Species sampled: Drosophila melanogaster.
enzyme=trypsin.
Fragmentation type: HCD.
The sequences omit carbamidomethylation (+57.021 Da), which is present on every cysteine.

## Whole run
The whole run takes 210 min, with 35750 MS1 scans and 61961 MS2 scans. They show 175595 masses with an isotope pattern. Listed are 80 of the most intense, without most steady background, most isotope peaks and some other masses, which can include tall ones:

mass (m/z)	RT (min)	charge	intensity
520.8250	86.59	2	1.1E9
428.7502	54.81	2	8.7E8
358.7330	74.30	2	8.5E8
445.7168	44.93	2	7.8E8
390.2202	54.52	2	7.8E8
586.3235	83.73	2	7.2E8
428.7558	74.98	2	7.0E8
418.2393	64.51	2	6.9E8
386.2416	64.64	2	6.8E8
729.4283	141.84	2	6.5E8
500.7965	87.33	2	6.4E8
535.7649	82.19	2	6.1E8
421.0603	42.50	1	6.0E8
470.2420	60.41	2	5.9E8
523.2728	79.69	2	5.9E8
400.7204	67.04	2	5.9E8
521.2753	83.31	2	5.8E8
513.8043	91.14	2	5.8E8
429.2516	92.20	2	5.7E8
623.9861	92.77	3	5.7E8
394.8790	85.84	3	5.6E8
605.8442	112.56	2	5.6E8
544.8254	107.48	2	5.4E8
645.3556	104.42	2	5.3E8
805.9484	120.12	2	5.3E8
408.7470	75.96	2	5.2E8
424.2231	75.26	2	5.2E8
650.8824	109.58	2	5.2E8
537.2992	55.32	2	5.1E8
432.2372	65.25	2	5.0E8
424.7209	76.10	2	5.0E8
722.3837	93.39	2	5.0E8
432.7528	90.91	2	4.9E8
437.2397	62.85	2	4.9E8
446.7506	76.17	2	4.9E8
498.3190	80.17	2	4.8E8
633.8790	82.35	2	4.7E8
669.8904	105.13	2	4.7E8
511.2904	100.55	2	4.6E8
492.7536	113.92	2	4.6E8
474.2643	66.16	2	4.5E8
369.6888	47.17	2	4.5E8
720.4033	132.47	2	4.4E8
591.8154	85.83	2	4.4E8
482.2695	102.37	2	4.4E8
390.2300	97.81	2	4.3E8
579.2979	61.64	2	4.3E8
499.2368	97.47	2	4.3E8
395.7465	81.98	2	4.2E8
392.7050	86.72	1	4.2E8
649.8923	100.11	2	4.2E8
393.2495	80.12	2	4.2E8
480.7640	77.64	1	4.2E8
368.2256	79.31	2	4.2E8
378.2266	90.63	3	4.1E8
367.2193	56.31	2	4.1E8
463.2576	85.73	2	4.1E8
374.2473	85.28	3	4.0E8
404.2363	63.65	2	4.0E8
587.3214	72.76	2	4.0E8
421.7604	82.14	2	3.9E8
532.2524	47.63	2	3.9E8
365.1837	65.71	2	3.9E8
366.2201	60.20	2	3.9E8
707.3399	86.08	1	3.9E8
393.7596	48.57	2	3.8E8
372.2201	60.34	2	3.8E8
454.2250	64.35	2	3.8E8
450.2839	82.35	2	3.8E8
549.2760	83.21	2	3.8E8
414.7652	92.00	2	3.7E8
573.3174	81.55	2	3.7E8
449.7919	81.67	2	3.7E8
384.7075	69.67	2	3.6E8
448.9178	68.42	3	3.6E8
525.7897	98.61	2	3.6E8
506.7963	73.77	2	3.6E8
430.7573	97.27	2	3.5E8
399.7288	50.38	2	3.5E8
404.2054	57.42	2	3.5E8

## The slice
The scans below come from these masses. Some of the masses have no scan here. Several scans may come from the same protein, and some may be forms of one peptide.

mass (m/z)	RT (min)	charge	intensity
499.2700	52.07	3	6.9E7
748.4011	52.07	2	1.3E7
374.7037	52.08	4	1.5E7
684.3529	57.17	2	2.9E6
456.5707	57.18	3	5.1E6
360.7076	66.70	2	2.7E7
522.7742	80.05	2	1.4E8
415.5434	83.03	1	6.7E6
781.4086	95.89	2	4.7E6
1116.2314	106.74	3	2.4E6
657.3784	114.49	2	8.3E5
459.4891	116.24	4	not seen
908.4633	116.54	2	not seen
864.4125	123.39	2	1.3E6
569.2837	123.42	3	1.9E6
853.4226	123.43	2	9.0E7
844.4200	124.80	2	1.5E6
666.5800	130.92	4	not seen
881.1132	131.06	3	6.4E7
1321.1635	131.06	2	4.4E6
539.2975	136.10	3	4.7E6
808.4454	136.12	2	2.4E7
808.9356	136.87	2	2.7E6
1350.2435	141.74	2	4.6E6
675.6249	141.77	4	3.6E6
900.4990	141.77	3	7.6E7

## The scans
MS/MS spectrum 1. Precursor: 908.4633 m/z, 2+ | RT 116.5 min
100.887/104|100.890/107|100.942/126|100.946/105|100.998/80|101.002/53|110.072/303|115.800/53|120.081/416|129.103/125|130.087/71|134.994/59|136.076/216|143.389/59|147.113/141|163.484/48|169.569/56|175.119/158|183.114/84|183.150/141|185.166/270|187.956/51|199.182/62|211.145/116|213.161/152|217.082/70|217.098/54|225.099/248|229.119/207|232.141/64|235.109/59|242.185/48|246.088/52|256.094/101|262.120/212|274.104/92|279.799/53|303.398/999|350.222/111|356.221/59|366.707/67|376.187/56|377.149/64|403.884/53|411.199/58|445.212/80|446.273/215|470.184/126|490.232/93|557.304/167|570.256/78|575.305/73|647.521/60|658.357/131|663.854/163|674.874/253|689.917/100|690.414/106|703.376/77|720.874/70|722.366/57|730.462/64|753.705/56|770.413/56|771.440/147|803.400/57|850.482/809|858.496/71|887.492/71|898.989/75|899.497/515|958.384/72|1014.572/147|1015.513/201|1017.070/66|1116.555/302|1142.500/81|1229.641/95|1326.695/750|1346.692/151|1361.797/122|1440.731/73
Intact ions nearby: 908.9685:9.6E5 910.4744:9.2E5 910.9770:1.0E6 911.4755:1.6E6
Leading candidate: LDFNPLTDELTGAD[Dehydrated]GKK, probable, 85%
Protein: Aconitate hydratase, mitochondrial (mAcon1, Q9VIE8)
Explained peaks:
m/z 147.113: y1
m/z 557.304: y6
m/z 658.357: y7
m/z 771.440: y8
m/z 1015.513: y10
m/z 1116.555: y11
m/z 1229.641: y12
m/z 1326.695: y13
m/z 663.854: y13 2+
m/z 1440.731: y14
m/z 720.874: y14 2+
m/z 229.119: b2
m/z 376.187: b3
m/z 490.232: b4
m/z 129.103: y1-H2O
m/z 130.087: y1-NH3
m/z 570.256: b5-NH3
m/z 377.149: int. DFN
m/z 120.081: imm. F

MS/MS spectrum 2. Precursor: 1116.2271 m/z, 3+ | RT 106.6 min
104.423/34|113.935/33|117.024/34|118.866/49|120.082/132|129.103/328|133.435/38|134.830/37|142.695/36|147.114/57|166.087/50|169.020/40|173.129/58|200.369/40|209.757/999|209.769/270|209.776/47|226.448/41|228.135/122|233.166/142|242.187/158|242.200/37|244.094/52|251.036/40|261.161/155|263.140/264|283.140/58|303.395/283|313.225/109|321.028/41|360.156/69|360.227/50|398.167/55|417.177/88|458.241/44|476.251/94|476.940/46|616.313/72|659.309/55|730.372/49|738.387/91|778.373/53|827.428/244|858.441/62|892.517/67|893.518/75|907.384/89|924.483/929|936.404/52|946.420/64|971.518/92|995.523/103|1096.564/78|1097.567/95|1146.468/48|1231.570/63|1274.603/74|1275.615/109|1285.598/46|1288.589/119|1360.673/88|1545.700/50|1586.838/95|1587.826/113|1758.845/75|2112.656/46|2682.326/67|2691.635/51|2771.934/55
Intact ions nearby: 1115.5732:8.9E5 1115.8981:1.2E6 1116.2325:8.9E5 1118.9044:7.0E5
Leading candidate: LKAPFGDELPAKGFDPGQDTYTAPPPSGENVK with an M+3 precursor, likely, 70% or LKAPFGDELPAKGFDPGQ[Deamidated]DTYTAPPPSGENVK with an M+2 precursor, unlikely, 20%
Deamidation and a 13C precursor both add about 1 Da.
Protein: Aconitate hydratase, mitochondrial (mAcon1, Q9VIE8)
Explained peaks, taking the likeliest candidate:
m/z 147.114: y1
m/z 360.227: y3
m/z 730.372: y7
m/z 827.428: y8
m/z 924.483: y9
m/z 995.523: y10
m/z 1096.564: y11
m/z 1360.673: y13
m/z 242.187: b2
m/z 313.225: b3
m/z 858.441: b8
m/z 971.518: b9
m/z 1586.838: b15
m/z 129.103: y1-H2O
m/z 283.140: int. PGQ
m/z 360.156: int. FDP
m/z 398.167: int. DPGQ
m/z 417.177: int. PFGD
m/z 616.313: int. PAKGFD
m/z 659.309: int. PFGDEL
m/z 120.082: imm. F
m/z 1097.567: y11 13C

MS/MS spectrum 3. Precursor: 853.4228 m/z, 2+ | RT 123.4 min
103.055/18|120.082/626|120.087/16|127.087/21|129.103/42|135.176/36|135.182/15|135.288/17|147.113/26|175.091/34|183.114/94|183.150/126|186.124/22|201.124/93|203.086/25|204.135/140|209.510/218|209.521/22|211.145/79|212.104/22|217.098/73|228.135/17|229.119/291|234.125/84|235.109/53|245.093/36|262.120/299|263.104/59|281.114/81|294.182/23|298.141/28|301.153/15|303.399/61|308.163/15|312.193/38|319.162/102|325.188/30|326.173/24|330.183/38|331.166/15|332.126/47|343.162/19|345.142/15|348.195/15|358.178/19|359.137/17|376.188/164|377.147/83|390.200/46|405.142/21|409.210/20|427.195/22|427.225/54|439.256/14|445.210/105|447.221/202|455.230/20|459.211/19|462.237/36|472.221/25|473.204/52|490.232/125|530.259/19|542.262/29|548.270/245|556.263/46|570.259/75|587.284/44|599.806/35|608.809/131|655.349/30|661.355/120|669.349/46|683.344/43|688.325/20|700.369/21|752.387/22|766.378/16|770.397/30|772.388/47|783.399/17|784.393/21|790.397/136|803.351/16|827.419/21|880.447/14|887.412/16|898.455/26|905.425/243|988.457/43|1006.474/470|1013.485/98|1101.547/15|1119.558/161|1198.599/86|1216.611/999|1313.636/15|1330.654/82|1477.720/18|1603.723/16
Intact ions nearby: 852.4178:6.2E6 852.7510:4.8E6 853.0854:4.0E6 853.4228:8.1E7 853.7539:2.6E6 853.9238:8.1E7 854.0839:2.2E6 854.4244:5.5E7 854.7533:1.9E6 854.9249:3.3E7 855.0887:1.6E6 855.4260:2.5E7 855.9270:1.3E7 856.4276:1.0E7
Relative to scan 1, the neutral mass is about 110.08 Da lighter. Shared peaks include that scan's b2, b3, b4 and y1. Moved by the same mass: that scan's y6 to 447.221 (y5 here), y7 to 548.270 (y6 here), y8 to 661.355 (y7 here), y10 to 905.425 (y9 here), y11 to 1006.474 (y10 here).
Leading candidate: LDFNPLTDELTGADGK, confident, 99%
Protein: Aconitate hydratase, mitochondrial (mAcon1, Q9VIE8)
Explained peaks:
m/z 147.113: y1
m/z 204.135: y2
m/z 319.162: y3
m/z 390.200: y4
m/z 447.221: y5
m/z 548.270: y6
m/z 661.355: y7
m/z 790.397: y8
m/z 905.425: y9
m/z 1006.474: y10
m/z 1119.558: y11
m/z 1216.611: y12
m/z 608.809: y12 2+
m/z 1330.654: y13
m/z 1477.720: y14
m/z 229.119: b2
m/z 376.188: b3
m/z 490.232: b4
m/z 587.284: b5
m/z 700.369: b6
m/z 129.103: y1-H2O
m/z 186.124: y2-H2O
m/z 301.153: y3-H2O
m/z 530.259: y6-H2O
m/z 772.388: y8-H2O
m/z 887.412: y9-H2O
m/z 988.457: y10-H2O
m/z 1101.547: y11-H2O
m/z 1198.599: y12-H2O
m/z 599.806: y12-H2O 2+
m/z 1313.636: y13-NH3
m/z 358.178: b3-H2O
m/z 472.221: b4-H2O
m/z 473.204: b4-NH3
m/z 570.259: b5-NH3
m/z 683.344: b6-NH3
m/z 784.393: b7-NH3
m/z 201.124: a2
m/z 348.195: a3
m/z 462.237: a4
m/z 183.150: int. PL-CO
m/z 211.145: int. PL
m/z 212.104: int. NP
m/z 234.125: int. FN-CO
m/z 235.109: int. DF-CO
m/z 262.120: int. FN
m/z 263.104: int. DF
m/z 294.182: int. PLT-H2O
m/z 312.193: int. PLT
m/z 325.188: int. NPL
m/z 345.142: int. TGAD
m/z 377.147: int. DFN
m/z 459.211: int. LTDE
m/z 556.263: int. PLTDE
m/z 669.349: int. PLTDEL
m/z 120.082: imm. F

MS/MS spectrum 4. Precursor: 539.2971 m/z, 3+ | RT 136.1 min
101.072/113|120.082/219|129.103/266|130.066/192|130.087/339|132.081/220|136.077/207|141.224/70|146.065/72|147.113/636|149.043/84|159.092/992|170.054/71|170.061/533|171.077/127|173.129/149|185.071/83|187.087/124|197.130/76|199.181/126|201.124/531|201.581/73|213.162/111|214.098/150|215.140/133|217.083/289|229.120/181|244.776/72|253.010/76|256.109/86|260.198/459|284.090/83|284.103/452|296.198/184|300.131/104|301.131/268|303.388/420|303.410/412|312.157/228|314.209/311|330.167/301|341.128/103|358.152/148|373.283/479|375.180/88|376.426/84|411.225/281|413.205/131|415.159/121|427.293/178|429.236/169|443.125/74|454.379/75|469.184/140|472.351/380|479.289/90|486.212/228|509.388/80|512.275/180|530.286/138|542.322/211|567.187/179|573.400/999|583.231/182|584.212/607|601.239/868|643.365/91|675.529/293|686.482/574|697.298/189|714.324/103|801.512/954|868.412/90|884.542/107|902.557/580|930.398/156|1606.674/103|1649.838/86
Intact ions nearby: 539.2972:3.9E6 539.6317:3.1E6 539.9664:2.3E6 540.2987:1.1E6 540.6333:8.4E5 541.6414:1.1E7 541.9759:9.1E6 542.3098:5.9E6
Leading candidate: WNGQDLTDLTVLIK, confident, 99%
Protein: Aconitate hydratase, mitochondrial (mAcon1, Q9VIE8)
Explained peaks:
m/z 147.113: y1
m/z 260.198: y2
m/z 373.283: y3
m/z 472.351: y4
m/z 573.400: y5
m/z 686.482: y6
m/z 801.512: y7
m/z 902.557: y8
m/z 301.131: b2
m/z 358.152: b3
m/z 486.212: b4
m/z 601.239: b5
m/z 714.324: b6
m/z 930.398: b8
m/z 129.103: y1-H2O
m/z 130.087: y1-NH3
m/z 884.542: y8-H2O
m/z 284.103: b2-NH3
m/z 341.128: b3-NH3
m/z 469.184: b4-NH3
m/z 583.231: b5-H2O
m/z 584.212: b5-NH3
m/z 697.298: b6-NH3
m/z 173.129: int. TV-CO
m/z 197.130: int. LT-H2O
m/z 201.124: int. TV
m/z 213.162: int. VL
m/z 215.140: int. LT
m/z 217.083: int. TD
m/z 229.120: int. DL
m/z 296.198: int. LTV-H2O
m/z 300.131: int. NGQ
m/z 312.157: int. DLT-H2O
m/z 314.209: int. LTV
m/z 330.167: int. DLT
m/z 415.159: int. NGQD
m/z 427.293: int. LTVL
m/z 429.236: int. DLTV
m/z 101.072: imm. Q
m/z 159.092: imm. W

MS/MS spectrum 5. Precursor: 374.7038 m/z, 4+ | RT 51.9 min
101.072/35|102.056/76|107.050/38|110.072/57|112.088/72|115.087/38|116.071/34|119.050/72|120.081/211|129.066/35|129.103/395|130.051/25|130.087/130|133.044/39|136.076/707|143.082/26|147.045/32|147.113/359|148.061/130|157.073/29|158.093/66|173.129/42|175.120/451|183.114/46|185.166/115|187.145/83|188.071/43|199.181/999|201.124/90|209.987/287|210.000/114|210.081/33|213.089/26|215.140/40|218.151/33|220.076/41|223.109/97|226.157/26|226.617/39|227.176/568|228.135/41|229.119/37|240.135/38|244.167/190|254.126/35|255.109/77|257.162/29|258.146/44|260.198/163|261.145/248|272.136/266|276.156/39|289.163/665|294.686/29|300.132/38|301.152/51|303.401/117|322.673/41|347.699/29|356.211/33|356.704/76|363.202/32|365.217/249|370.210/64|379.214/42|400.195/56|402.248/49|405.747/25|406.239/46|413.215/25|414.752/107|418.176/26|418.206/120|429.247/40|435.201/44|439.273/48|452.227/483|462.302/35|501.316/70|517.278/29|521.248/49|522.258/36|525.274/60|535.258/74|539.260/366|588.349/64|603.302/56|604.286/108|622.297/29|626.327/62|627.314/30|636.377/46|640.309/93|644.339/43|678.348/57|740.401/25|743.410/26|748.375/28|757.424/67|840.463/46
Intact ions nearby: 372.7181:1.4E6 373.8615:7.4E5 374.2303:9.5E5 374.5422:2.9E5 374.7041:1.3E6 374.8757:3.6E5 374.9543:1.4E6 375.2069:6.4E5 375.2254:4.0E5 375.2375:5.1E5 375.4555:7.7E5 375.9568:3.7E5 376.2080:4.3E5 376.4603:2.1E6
Leading candidate: KGDKNTIVTSYNR, confident, 99%
Protein: Aconitate hydratase, mitochondrial (mAcon1, Q9VIE8)
Explained peaks:
m/z 175.120: y1
m/z 289.163: y2
m/z 452.227: y3
m/z 226.617: y3 2+
m/z 539.260: y4
m/z 640.309: y5
m/z 301.152: b3
m/z 429.247: b4
m/z 644.339: b6
m/z 322.673: b6 2+
m/z 757.424: b7
m/z 379.214: b7 2+
m/z 158.093: y1-NH3
m/z 272.136: y2-NH3
m/z 435.201: y3-NH3
m/z 521.248: y4-H2O
m/z 622.297: y5-H2O
m/z 626.327: b6-H2O
m/z 627.314: b6-NH3
m/z 740.401: b7-NH3
m/z 370.210: b7-H2O 2+
m/z 112.088: imm. R-NH3
m/z 136.076: imm. Y

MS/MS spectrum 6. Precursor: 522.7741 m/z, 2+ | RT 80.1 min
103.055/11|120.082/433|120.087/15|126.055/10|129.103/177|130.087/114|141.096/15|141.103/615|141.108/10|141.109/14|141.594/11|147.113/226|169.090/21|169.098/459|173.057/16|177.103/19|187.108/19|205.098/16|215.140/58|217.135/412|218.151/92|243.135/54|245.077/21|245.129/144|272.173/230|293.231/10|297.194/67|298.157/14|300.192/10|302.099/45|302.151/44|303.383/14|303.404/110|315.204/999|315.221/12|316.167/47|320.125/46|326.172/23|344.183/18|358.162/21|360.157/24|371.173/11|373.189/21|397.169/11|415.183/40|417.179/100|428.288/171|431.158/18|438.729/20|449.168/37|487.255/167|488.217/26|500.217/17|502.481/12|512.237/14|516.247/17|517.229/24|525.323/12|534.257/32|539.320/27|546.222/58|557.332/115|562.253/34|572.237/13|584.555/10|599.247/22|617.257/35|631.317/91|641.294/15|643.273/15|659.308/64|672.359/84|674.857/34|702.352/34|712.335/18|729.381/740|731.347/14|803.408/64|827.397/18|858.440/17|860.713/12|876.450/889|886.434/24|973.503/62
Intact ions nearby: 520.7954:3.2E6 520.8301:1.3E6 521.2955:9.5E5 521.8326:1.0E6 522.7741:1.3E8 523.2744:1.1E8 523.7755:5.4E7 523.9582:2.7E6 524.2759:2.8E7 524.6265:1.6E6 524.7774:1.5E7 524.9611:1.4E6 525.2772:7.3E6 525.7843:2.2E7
Leading candidate: APFGDELPAK, confident, 99%
Protein: Aconitate hydratase, mitochondrial (mAcon1, Q9VIE8)
Explained peaks:
m/z 147.113: y1
m/z 218.151: y2
m/z 315.204: y3
m/z 428.288: y4
m/z 557.332: y5
m/z 672.359: y6
m/z 729.381: y7
m/z 876.450: y8
m/z 438.729: y8 2+
m/z 973.503: y9
m/z 487.255: y9 2+
m/z 169.098: b2
m/z 316.167: b3
m/z 373.189: b4
m/z 488.217: b5
m/z 617.257: b6
m/z 827.397: b8
m/z 129.103: y1-H2O
m/z 130.087: y1-NH3
m/z 297.194: y3-H2O
m/z 539.320: y5-H2O
m/z 858.440: y8-H2O
m/z 298.157: b3-H2O
m/z 599.247: b6-H2O
m/z 712.335: b7-H2O
m/z 141.103: a2
m/z 173.057: int. GD
m/z 177.103: int. FG-CO
m/z 205.098: int. FG
m/z 215.140: int. EL-CO
m/z 217.135: int. PF-CO
m/z 243.135: int. EL
m/z 245.077: int. DE
m/z 245.129: int. PF
m/z 302.099: int. GDE
m/z 302.151: int. PFG
m/z 320.125: int. FGD
m/z 358.162: int. DEL
m/z 415.183: int. GDEL
m/z 417.179: int. PFGD
m/z 449.168: int. FGDE
m/z 546.222: int. PFGDE
m/z 659.308: int. PFGDEL
m/z 120.082: imm. F

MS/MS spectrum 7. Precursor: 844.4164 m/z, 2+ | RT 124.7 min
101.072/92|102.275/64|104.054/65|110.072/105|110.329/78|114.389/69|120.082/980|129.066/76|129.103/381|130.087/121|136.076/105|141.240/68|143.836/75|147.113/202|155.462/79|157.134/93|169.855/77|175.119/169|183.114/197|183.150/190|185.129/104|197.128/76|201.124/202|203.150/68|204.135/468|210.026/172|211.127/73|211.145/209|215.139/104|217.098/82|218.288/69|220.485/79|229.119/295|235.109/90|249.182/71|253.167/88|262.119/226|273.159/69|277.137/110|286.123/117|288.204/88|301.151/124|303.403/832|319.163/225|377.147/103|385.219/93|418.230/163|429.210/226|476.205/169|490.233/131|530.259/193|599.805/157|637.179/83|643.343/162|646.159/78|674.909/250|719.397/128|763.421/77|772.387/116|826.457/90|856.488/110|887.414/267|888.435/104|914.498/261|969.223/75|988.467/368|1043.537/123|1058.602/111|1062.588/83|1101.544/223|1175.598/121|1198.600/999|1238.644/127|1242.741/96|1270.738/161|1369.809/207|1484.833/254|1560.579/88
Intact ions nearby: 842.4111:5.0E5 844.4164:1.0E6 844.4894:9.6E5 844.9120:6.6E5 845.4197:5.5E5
Compared with scan 3, this peptide measures about 18.01 Da lighter. Shared peaks include scan 3's b2, b4, y1 and y2. Moved by the same mass: that scan's y3 to 301.151, y5 to 429.210, y6 to 530.259, y7 to 643.343, y8 to 772.387.
Leading candidate: LDFNPLTDELTGAD[Dehydrated]GK, likely, 80%
Protein: Aconitate hydratase, mitochondrial (mAcon1, Q9VIE8), if the peptide is right
Explained peaks:
m/z 147.113: y1
m/z 204.135: y2
m/z 301.151: y3
m/z 429.210: y5
m/z 530.259: y6
m/z 643.343: y7
m/z 772.387: y8
m/z 887.414: y9
m/z 988.467: y10
m/z 1101.544: y11
m/z 1198.600: y12
m/z 599.805: y12 2+
m/z 229.119: b2
m/z 490.233: b4
m/z 129.103: y1-H2O
m/z 130.087: y1-NH3
m/z 201.124: a2
m/z 377.147: int. DFN
m/z 120.082: imm. F

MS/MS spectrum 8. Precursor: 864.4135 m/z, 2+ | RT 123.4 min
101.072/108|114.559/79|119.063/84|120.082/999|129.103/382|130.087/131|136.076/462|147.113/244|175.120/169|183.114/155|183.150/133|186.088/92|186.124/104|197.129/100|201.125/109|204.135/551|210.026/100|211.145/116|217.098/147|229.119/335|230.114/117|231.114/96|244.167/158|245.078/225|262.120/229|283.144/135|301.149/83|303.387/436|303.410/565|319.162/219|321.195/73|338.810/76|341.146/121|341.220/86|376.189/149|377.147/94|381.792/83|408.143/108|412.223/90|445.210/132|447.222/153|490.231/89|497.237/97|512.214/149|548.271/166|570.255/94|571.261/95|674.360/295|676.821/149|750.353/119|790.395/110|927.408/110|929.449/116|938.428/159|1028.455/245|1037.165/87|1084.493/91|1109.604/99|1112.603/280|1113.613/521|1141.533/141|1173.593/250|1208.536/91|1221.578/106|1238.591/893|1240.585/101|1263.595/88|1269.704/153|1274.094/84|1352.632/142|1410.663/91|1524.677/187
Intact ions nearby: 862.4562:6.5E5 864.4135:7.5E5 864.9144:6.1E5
Relative to scan 3, this peptide measures about 21.98 Da heavier. The peaks in common include scan 3's b3, b4, y1, y2, y3, y5, y6 and y8. Moved by the same mass: that scan's y9 to 927.408, y10 to 1028.455, y11 to 1141.533, y12 to 1238.591, y13 to 1352.632.
Leading candidate: LDFNPLTDELTGADGK and a sodium ion in place of a proton (+21.982 Da), position not fixed by the fragments, probable, 90%
Protein: Aconitate hydratase, mitochondrial (mAcon1, Q9VIE8)
Explained peaks:
m/z 147.113: y1
m/z 204.135: y2
m/z 319.162: y3
m/z 447.222: y5
m/z 548.271: y6
m/z 790.395: y8
m/z 927.408: y9
m/z 1028.455: y10
m/z 1141.533: y11
m/z 1238.591: y12
m/z 1352.632: y13
m/z 676.821: y13 2+
m/z 750.353: y14 2+
m/z 229.119: b2
m/z 376.189: b3
m/z 490.231: b4
m/z 938.428: b8
m/z 1524.677: b14
m/z 129.103: y1-H2O
m/z 130.087: y1-NH3
m/z 186.124: y2-H2O
m/z 301.149: y3-H2O
m/z 570.255: b5-NH3
m/z 1263.595: b11-H2O
m/z 201.125: a2
m/z 183.150: int. PL-CO
m/z 211.145: int. PL
m/z 230.114: int. TGA
m/z 262.120: int. FN
m/z 377.147: int. DFN
m/z 120.082: imm. F

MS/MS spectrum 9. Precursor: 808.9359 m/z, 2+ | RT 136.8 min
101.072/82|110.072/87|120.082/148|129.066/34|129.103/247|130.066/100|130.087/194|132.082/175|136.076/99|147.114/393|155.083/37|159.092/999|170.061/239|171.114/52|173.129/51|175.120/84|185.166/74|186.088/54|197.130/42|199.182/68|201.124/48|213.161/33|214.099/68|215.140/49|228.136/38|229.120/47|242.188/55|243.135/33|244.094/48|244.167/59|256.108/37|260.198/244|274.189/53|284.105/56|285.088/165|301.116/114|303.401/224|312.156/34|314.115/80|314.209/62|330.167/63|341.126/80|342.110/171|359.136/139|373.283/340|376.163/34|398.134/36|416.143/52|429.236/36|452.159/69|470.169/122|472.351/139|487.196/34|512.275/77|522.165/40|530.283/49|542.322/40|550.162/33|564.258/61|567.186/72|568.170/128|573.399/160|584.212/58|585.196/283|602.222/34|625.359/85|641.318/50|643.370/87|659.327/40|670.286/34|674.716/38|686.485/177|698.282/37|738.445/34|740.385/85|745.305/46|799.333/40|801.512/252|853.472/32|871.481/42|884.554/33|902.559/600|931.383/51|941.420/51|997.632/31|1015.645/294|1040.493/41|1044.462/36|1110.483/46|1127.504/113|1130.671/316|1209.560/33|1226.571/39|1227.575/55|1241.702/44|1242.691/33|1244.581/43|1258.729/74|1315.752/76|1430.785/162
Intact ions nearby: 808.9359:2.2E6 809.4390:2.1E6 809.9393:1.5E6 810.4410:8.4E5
Compared with scan 4, this peptide measures about 0.99 Da heavier. Recurring here: scan 4's y1, y2, y3, y4, y5, y6, y7 and y8. Moved by the same mass: scan 4's b3 to 359.136, b4 to 487.196, b5 to 602.222, b8 to 931.383.
Leading candidate: WN[Deamidated]GQDLTDLTVLIK, confident, 99%
Protein: Aconitate hydratase, mitochondrial (mAcon1, Q9VIE8)
Explained peaks:
m/z 147.114: y1
m/z 260.198: y2
m/z 373.283: y3
m/z 472.351: y4
m/z 573.399: y5
m/z 686.485: y6
m/z 801.512: y7
m/z 902.559: y8
m/z 1015.645: y9
m/z 1130.671: y10
m/z 1258.729: y11
m/z 1315.752: y12
m/z 1430.785: y13
m/z 359.136: b3
m/z 487.196: b4
m/z 602.222: b5
m/z 931.383: b8
m/z 1044.462: b9
m/z 1244.581: b11
m/z 129.103: y1-H2O
m/z 130.087: y1-NH3
m/z 242.188: y2-H2O
m/z 884.554: y8-H2O
m/z 997.632: y9-H2O
m/z 1241.702: y11-NH3
m/z 284.105: b2-H2O
m/z 285.088: b2-NH3
m/z 341.126: b3-H2O
m/z 342.110: b3-NH3
m/z 470.169: b4-NH3
m/z 584.212: b5-H2O
m/z 585.196: b5-NH3
m/z 698.282: b6-NH3
m/z 799.333: b7-NH3
m/z 1127.504: b10-H2O
m/z 1226.571: b11-H2O
m/z 173.129: int. TV-CO
m/z 185.166: int. VL-CO
m/z 186.088: int. GQ
m/z 197.130: int. LT-H2O
m/z 201.124: int. TV
m/z 213.161: int. VL
m/z 215.140: int. LT
m/z 229.120: int. DL
m/z 244.094: int. QD
m/z 301.116: int. N[Deamidated]GQ
m/z 312.156: int. DLT-H2O
m/z 314.209: int. LTV
m/z 330.167: int. DLT
m/z 416.143: int. N[Deamidated]GQD
m/z 429.236: int. DLTV
m/z 101.072: imm. Q
m/z 159.092: imm. W
m/z 1227.575: b11-H2O 13C

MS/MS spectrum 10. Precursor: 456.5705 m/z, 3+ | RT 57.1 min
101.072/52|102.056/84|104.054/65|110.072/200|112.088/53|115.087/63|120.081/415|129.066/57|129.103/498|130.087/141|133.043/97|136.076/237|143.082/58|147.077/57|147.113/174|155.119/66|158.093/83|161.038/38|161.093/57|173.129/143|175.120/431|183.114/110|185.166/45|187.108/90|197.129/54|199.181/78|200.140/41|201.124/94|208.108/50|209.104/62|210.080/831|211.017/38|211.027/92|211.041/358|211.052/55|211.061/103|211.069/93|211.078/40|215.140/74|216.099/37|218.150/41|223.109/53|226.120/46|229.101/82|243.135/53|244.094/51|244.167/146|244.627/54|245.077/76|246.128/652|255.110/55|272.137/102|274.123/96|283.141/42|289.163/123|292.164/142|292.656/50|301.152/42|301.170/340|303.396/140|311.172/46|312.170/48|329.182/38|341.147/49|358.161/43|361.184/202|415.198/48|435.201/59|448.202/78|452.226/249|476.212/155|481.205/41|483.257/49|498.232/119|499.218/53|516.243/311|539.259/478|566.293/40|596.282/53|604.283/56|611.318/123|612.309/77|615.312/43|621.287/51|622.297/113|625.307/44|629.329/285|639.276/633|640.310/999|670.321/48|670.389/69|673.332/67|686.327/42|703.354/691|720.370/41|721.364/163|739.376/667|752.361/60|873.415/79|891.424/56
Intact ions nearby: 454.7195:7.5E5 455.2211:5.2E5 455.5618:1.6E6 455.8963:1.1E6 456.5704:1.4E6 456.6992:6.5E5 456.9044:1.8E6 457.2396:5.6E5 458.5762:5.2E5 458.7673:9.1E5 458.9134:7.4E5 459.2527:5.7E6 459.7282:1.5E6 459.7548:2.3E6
Relative to scan 5, this peptide measures about 128.10 Da lighter. Recurring here: scan 5's y1, y2, y3, y4 and y5. Moved by the same mass: scan 5's b4 to 301.152 (b3 here), b6 to 516.243 (b5 here), b7 to 629.329 (b6 here).
Leading candidate: GDKNTIVTSYNR, confident, 99%
Protein: Aconitate hydratase, mitochondrial (mAcon1, Q9VIE8)
Explained peaks:
m/z 175.120: y1
m/z 289.163: y2
m/z 452.226: y3
m/z 539.259: y4
m/z 640.310: y5
m/z 739.376: y6
m/z 301.152: b3
m/z 415.198: b4
m/z 516.243: b5
m/z 629.329: b6
m/z 158.093: y1-NH3
m/z 272.137: y2-NH3
m/z 435.201: y3-NH3
m/z 622.297: y5-H2O
m/z 721.364: y6-H2O
m/z 361.184: y6-H2O 2+
m/z 283.141: b3-H2O
m/z 498.232: b5-H2O
m/z 499.218: b5-NH3
m/z 611.318: b6-H2O
m/z 311.172: int. NTI-H2O
m/z 329.182: int. NTI
m/z 112.088: imm. R-NH3
m/z 136.076: imm. Y

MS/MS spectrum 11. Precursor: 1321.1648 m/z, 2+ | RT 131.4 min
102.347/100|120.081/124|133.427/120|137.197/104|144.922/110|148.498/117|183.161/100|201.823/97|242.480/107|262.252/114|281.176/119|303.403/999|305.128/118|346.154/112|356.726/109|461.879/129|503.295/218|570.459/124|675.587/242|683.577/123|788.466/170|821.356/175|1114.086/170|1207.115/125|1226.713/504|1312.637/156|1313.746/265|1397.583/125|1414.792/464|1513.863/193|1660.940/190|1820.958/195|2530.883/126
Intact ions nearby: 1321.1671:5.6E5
Leading candidate: NDANPATHCFVTSPELVTALSIAGR, probable, 90%
Protein: Aconitate hydratase, mitochondrial (mAcon1, Q9VIE8)
Explained peaks:
m/z 503.295: y5
m/z 788.466: y8
m/z 1226.713: y12
m/z 1313.746: y13
m/z 1414.792: y14
m/z 1513.863: y15
m/z 1660.940: y16
m/z 1820.958: y17
m/z 1114.086: y21 2+
m/z 821.356: b8
m/z 1397.583: b13-H2O
m/z 1312.637: precursor-NH3 2+
m/z 120.081: imm. F

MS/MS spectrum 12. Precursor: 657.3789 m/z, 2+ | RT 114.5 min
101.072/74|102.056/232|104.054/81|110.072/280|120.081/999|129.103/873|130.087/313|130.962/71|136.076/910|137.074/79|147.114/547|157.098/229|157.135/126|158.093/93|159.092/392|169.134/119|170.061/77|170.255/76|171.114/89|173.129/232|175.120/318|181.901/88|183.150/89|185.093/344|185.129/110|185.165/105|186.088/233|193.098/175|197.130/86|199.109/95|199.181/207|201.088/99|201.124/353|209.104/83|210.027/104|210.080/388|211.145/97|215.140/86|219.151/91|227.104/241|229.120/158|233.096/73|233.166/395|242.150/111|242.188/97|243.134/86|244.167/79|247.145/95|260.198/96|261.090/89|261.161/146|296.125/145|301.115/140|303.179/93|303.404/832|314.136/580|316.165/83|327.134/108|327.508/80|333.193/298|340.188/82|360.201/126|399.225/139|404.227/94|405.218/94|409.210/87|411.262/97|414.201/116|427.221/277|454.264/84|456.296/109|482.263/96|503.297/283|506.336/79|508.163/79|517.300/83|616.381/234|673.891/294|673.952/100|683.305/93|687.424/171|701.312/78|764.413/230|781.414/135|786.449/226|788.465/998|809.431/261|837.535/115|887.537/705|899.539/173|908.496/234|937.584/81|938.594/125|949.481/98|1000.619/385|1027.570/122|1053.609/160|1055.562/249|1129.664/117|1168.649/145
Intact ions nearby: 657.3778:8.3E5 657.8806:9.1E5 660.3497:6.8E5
Leading candidate: SPELVTALSIAGR, confident, 99%
Protein: Aconitate hydratase, mitochondrial (mAcon1, Q9VIE8)
Explained peaks:
m/z 175.120: y1
m/z 303.179: y3
m/z 503.297: y5
m/z 616.381: y6
m/z 687.424: y7
m/z 788.465: y8
m/z 887.537: y9
m/z 1000.619: y10
m/z 1129.664: y11
m/z 185.093: b2
m/z 314.136: b3
m/z 427.221: b4
m/z 158.093: y1-NH3
m/z 296.125: b3-H2O
m/z 409.210: b4-H2O
m/z 157.098: a2
m/z 399.225: a4
m/z 242.150: int. IAG
m/z 340.188: int. PEL
m/z 102.056: imm. E

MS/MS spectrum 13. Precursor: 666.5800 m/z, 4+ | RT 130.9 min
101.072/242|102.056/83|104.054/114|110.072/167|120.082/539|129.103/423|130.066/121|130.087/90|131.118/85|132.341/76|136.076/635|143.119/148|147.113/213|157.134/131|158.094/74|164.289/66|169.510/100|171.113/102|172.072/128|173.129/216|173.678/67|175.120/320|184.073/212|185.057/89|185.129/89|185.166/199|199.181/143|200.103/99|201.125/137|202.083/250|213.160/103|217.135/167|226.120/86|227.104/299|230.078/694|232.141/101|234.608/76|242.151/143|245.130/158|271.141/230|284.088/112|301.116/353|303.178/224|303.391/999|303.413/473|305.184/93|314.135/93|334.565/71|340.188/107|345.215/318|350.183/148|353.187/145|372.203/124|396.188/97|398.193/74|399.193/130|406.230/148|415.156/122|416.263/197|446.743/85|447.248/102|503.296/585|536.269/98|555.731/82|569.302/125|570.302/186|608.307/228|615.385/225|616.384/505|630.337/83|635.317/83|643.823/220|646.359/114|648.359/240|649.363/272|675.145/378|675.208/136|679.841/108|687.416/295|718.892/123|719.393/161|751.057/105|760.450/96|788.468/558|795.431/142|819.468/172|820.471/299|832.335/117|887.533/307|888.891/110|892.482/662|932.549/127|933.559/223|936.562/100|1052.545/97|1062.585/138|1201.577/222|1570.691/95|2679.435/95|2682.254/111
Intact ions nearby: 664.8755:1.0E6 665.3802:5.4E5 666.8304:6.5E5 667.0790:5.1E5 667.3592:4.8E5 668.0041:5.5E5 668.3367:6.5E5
Relative to scan 12, the neutral mass is about 1349.55 Da heavier. The peaks in common include that scan's y1, y3, y5, y6, y7, y8 and y9.
Leading candidate: NDANPATHCFVTSPELVTALSIAGR, carrying a sodium ion in place of a proton (+21.982 Da) at an undetermined site, probable, 90%
Protein: Aconitate hydratase, mitochondrial (mAcon1, Q9VIE8)
Explained peaks:
m/z 175.120: y1
m/z 232.141: y2
m/z 303.178: y3
m/z 416.263: y4
m/z 503.296: y5
m/z 616.384: y6
m/z 687.416: y7
m/z 788.468: y8
m/z 887.533: y9
m/z 718.892: y14 2+
m/z 230.078: b2
m/z 301.116: b3
m/z 415.156: b4
m/z 888.891: b16 2+
m/z 158.094: y1-NH3
m/z 284.088: b3-NH3
m/z 555.731: b10-H2O 2+
m/z 202.083: a2
m/z 242.151: int. IAG
m/z 110.072: imm. H
m/z 120.082: imm. F
m/z 719.393: y14 2+ 13C

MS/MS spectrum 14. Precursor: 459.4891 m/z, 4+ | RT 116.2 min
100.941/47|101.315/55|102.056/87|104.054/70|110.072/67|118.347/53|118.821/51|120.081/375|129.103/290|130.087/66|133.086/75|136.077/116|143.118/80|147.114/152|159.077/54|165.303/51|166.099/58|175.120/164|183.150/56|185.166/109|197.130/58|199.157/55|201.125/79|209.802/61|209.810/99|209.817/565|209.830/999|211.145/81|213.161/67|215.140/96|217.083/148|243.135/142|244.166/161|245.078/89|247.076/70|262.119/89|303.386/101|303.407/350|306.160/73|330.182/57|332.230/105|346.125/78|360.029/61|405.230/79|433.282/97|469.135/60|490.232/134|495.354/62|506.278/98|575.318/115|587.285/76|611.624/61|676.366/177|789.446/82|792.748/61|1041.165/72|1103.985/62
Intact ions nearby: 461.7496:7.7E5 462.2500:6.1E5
Leading candidate: LDFNPLTDELTGADGKK with an M+1 precursor, probable, 90%
Protein: Aconitate hydratase, mitochondrial (mAcon1, Q9VIE8)
Explained peaks:
m/z 147.114: y1
m/z 332.230: y3
m/z 575.318: y6
m/z 676.366: y7
m/z 789.446: y8
m/z 490.232: b4
m/z 587.285: b5
m/z 129.103: y1-H2O
m/z 130.087: y1-NH3
m/z 201.125: a2
m/z 102.056: imm. E
m/z 120.081: imm. F

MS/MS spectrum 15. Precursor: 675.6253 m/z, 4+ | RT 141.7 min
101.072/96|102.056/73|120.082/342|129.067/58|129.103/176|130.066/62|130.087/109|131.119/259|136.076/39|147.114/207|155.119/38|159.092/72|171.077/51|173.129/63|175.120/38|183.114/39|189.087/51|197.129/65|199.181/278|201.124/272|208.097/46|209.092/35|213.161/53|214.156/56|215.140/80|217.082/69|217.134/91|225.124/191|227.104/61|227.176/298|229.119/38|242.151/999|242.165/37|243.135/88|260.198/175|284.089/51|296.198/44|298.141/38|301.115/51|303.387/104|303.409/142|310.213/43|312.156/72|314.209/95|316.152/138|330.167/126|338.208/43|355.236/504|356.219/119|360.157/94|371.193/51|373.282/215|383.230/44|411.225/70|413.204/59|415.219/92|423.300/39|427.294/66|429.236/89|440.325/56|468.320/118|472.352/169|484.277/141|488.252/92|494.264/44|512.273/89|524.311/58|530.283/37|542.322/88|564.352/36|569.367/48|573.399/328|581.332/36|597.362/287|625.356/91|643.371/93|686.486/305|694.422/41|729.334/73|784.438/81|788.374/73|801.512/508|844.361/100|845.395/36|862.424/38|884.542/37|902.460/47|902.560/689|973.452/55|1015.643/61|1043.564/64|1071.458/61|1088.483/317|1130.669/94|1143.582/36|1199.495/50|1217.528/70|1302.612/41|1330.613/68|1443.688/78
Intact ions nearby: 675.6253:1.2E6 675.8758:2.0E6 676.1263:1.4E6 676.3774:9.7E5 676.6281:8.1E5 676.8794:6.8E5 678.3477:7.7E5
Against scan 4, the neutral mass is about 1083.60 Da heavier. Shared peaks include scan 4's y1, y2, y3, y4, y5, y6, y7 and y8.
Leading candidate: LQLLEPFDKWNGQDLTDLTVLIK, confident, 99%
Protein: Aconitate hydratase, mitochondrial (mAcon1, Q9VIE8)
Explained peaks:
m/z 147.114: y1
m/z 260.198: y2
m/z 373.282: y3
m/z 472.352: y4
m/z 573.399: y5
m/z 686.486: y6
m/z 801.512: y7
m/z 902.560: y8
m/z 1015.643: y9
m/z 1130.669: y10
m/z 242.151: b2
m/z 355.236: b3
m/z 468.320: b4
m/z 597.362: b5
m/z 694.422: b6
m/z 129.103: y1-H2O
m/z 130.087: y1-NH3
m/z 884.542: y8-H2O
m/z 225.124: b2-NH3
m/z 338.208: b3-NH3
m/z 214.156: a2
m/z 440.325: a4
m/z 569.367: a5
m/z 173.129: int. TV-CO
m/z 183.114: int. TV-H2O
m/z 189.087: int. TD-CO
m/z 197.129: int. LT-H2O
m/z 199.181: int. LL-CO
m/z 201.124: int. TV
m/z 209.092: int. EP-H2O
m/z 213.161: int. VL
m/z 215.140: int. LT
m/z 217.082: int. TD
m/z 227.104: int. EP
m/z 227.176: int. LL
m/z 229.119: int. DL
m/z 243.135: int. LE
m/z 296.198: int. LTV-H2O
m/z 301.115: int. GQD
m/z 312.156: int. DLT-H2O
m/z 314.209: int. LTV
m/z 330.167: int. DLT
m/z 356.219: int. LLE
m/z 360.157: int. PFD
m/z 427.294: int. LTVL
m/z 429.236: int. DLTV
m/z 484.277: int. QLLE
m/z 488.252: int. PFDK
m/z 788.374: int. PFDKWN
m/z 101.072: imm. Q
m/z 102.056: imm. E
m/z 120.082: imm. F
m/z 159.092: imm. W

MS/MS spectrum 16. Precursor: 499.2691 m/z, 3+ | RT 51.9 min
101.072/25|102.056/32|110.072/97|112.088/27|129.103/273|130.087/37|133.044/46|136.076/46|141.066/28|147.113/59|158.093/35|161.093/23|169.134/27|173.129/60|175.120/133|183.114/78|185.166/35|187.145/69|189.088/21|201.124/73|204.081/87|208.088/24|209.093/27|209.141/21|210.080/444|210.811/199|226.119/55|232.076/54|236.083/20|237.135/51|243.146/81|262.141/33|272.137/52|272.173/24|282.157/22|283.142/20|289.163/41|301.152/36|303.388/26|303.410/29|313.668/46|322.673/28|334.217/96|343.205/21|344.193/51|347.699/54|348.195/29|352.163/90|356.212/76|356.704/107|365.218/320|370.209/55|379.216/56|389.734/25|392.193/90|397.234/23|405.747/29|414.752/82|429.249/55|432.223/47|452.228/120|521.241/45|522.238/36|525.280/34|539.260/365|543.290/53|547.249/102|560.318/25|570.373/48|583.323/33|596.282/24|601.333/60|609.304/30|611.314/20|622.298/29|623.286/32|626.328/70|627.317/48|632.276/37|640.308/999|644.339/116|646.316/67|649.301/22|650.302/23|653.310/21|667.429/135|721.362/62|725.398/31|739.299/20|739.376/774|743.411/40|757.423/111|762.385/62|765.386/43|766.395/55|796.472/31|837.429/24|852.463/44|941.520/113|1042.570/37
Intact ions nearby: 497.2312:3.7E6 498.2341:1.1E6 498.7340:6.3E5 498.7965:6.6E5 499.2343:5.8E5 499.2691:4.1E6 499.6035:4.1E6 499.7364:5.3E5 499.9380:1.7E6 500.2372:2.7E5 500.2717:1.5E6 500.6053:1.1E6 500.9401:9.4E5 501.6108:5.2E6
Same neutral mass as scan 5, in a different charge state and at about the same time. The peaks in common include that scan's b6 2+, b7, b7 2+, y1, y2, y3, y4 and y5.
Leading candidate: KGDKNTIVTSYNR, confident, 99%
Protein: Aconitate hydratase, mitochondrial (mAcon1, Q9VIE8)
Explained peaks:
m/z 175.120: y1
m/z 289.163: y2
m/z 452.228: y3
m/z 539.260: y4
m/z 640.308: y5
m/z 739.376: y6
m/z 852.463: y7
m/z 301.152: b3
m/z 429.249: b4
m/z 543.290: b5
m/z 644.339: b6
m/z 322.673: b6 2+
m/z 757.423: b7
m/z 379.216: b7 2+
m/z 158.093: y1-NH3
m/z 272.137: y2-NH3
m/z 522.238: y4-NH3
m/z 622.298: y5-H2O
m/z 623.286: y5-NH3
m/z 721.362: y6-H2O
m/z 283.142: b3-H2O
m/z 525.280: b5-H2O
m/z 626.328: b6-H2O
m/z 627.317: b6-NH3
m/z 313.668: b6-H2O 2+
m/z 370.209: b7-H2O 2+
m/z 161.093: int. TS-CO
m/z 173.129: int. VT-CO
m/z 183.114: int. VT-H2O
m/z 189.088: int. TS
m/z 201.124: int. VT
m/z 243.146: int. KN
m/z 344.193: int. KNT
m/z 112.088: imm. R-NH3
m/z 136.076: imm. Y

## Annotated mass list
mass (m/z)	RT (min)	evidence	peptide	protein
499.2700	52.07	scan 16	KGDKNTIVTSYNR	mAcon1
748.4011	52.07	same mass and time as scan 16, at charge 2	KGDKNTIVTSYNR	mAcon1
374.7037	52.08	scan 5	KGDKNTIVTSYNR	mAcon1
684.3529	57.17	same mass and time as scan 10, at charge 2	GDKNTIVTSYNR	mAcon1
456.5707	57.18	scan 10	GDKNTIVTSYNR	mAcon1
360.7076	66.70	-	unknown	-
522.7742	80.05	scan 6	APFGDELPAK	mAcon1
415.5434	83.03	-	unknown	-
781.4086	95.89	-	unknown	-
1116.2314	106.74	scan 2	LKAPFGDELPAKGFDPGQDTYTAPPPSGENVK with an M+3 precursor (uncertain)	mAcon1
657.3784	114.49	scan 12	SPELVTALSIAGR	mAcon1
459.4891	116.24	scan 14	LDFNPLTDELTGADGKK with an M+1 precursor	mAcon1
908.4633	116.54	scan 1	LDFNPLTDELTGAD[Dehydrated]GKK	mAcon1
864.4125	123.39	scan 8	LDFNPLTDELTGADGK and a sodium ion in place of a proton (+21.982 Da), position not fixed by the fragments	mAcon1
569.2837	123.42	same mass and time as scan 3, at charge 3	LDFNPLTDELTGADGK	mAcon1
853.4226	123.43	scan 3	LDFNPLTDELTGADGK	mAcon1
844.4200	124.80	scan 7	LDFNPLTDELTGAD[Dehydrated]GK (uncertain)	mAcon1, if the peptide is right
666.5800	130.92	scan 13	NDANPATHCFVTSPELVTALSIAGR plus a sodium ion in place of a proton (+21.982 Da), site not determined	mAcon1
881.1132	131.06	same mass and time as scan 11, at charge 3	NDANPATHCFVTSPELVTALSIAGR	mAcon1
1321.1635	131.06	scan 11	NDANPATHCFVTSPELVTALSIAGR	mAcon1
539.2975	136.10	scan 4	WNGQDLTDLTVLIK	mAcon1
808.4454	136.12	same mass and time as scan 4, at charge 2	WNGQDLTDLTVLIK	mAcon1
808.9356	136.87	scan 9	WN[Deamidated]GQDLTDLTVLIK	mAcon1
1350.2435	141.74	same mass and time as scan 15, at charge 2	LQLLEPFDKWNGQDLTDLTVLIK	mAcon1
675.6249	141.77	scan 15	LQLLEPFDKWNGQDLTDLTVLIK	mAcon1
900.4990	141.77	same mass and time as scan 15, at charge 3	LQLLEPFDKWNGQDLTDLTVLIK	mAcon1

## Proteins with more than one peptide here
- Scans 1, 2, 3, 4, 5, 6, 8, 9, 10, 11, 12, 13, 14, 15 and 16: 10 peptides of Aconitate hydratase, mitochondrial (mAcon1, Q9VIE8). These scans cover residues 470-482, 488-529, 532-563 and 573-595 of its 787 residues. Scan 7 may belong here too.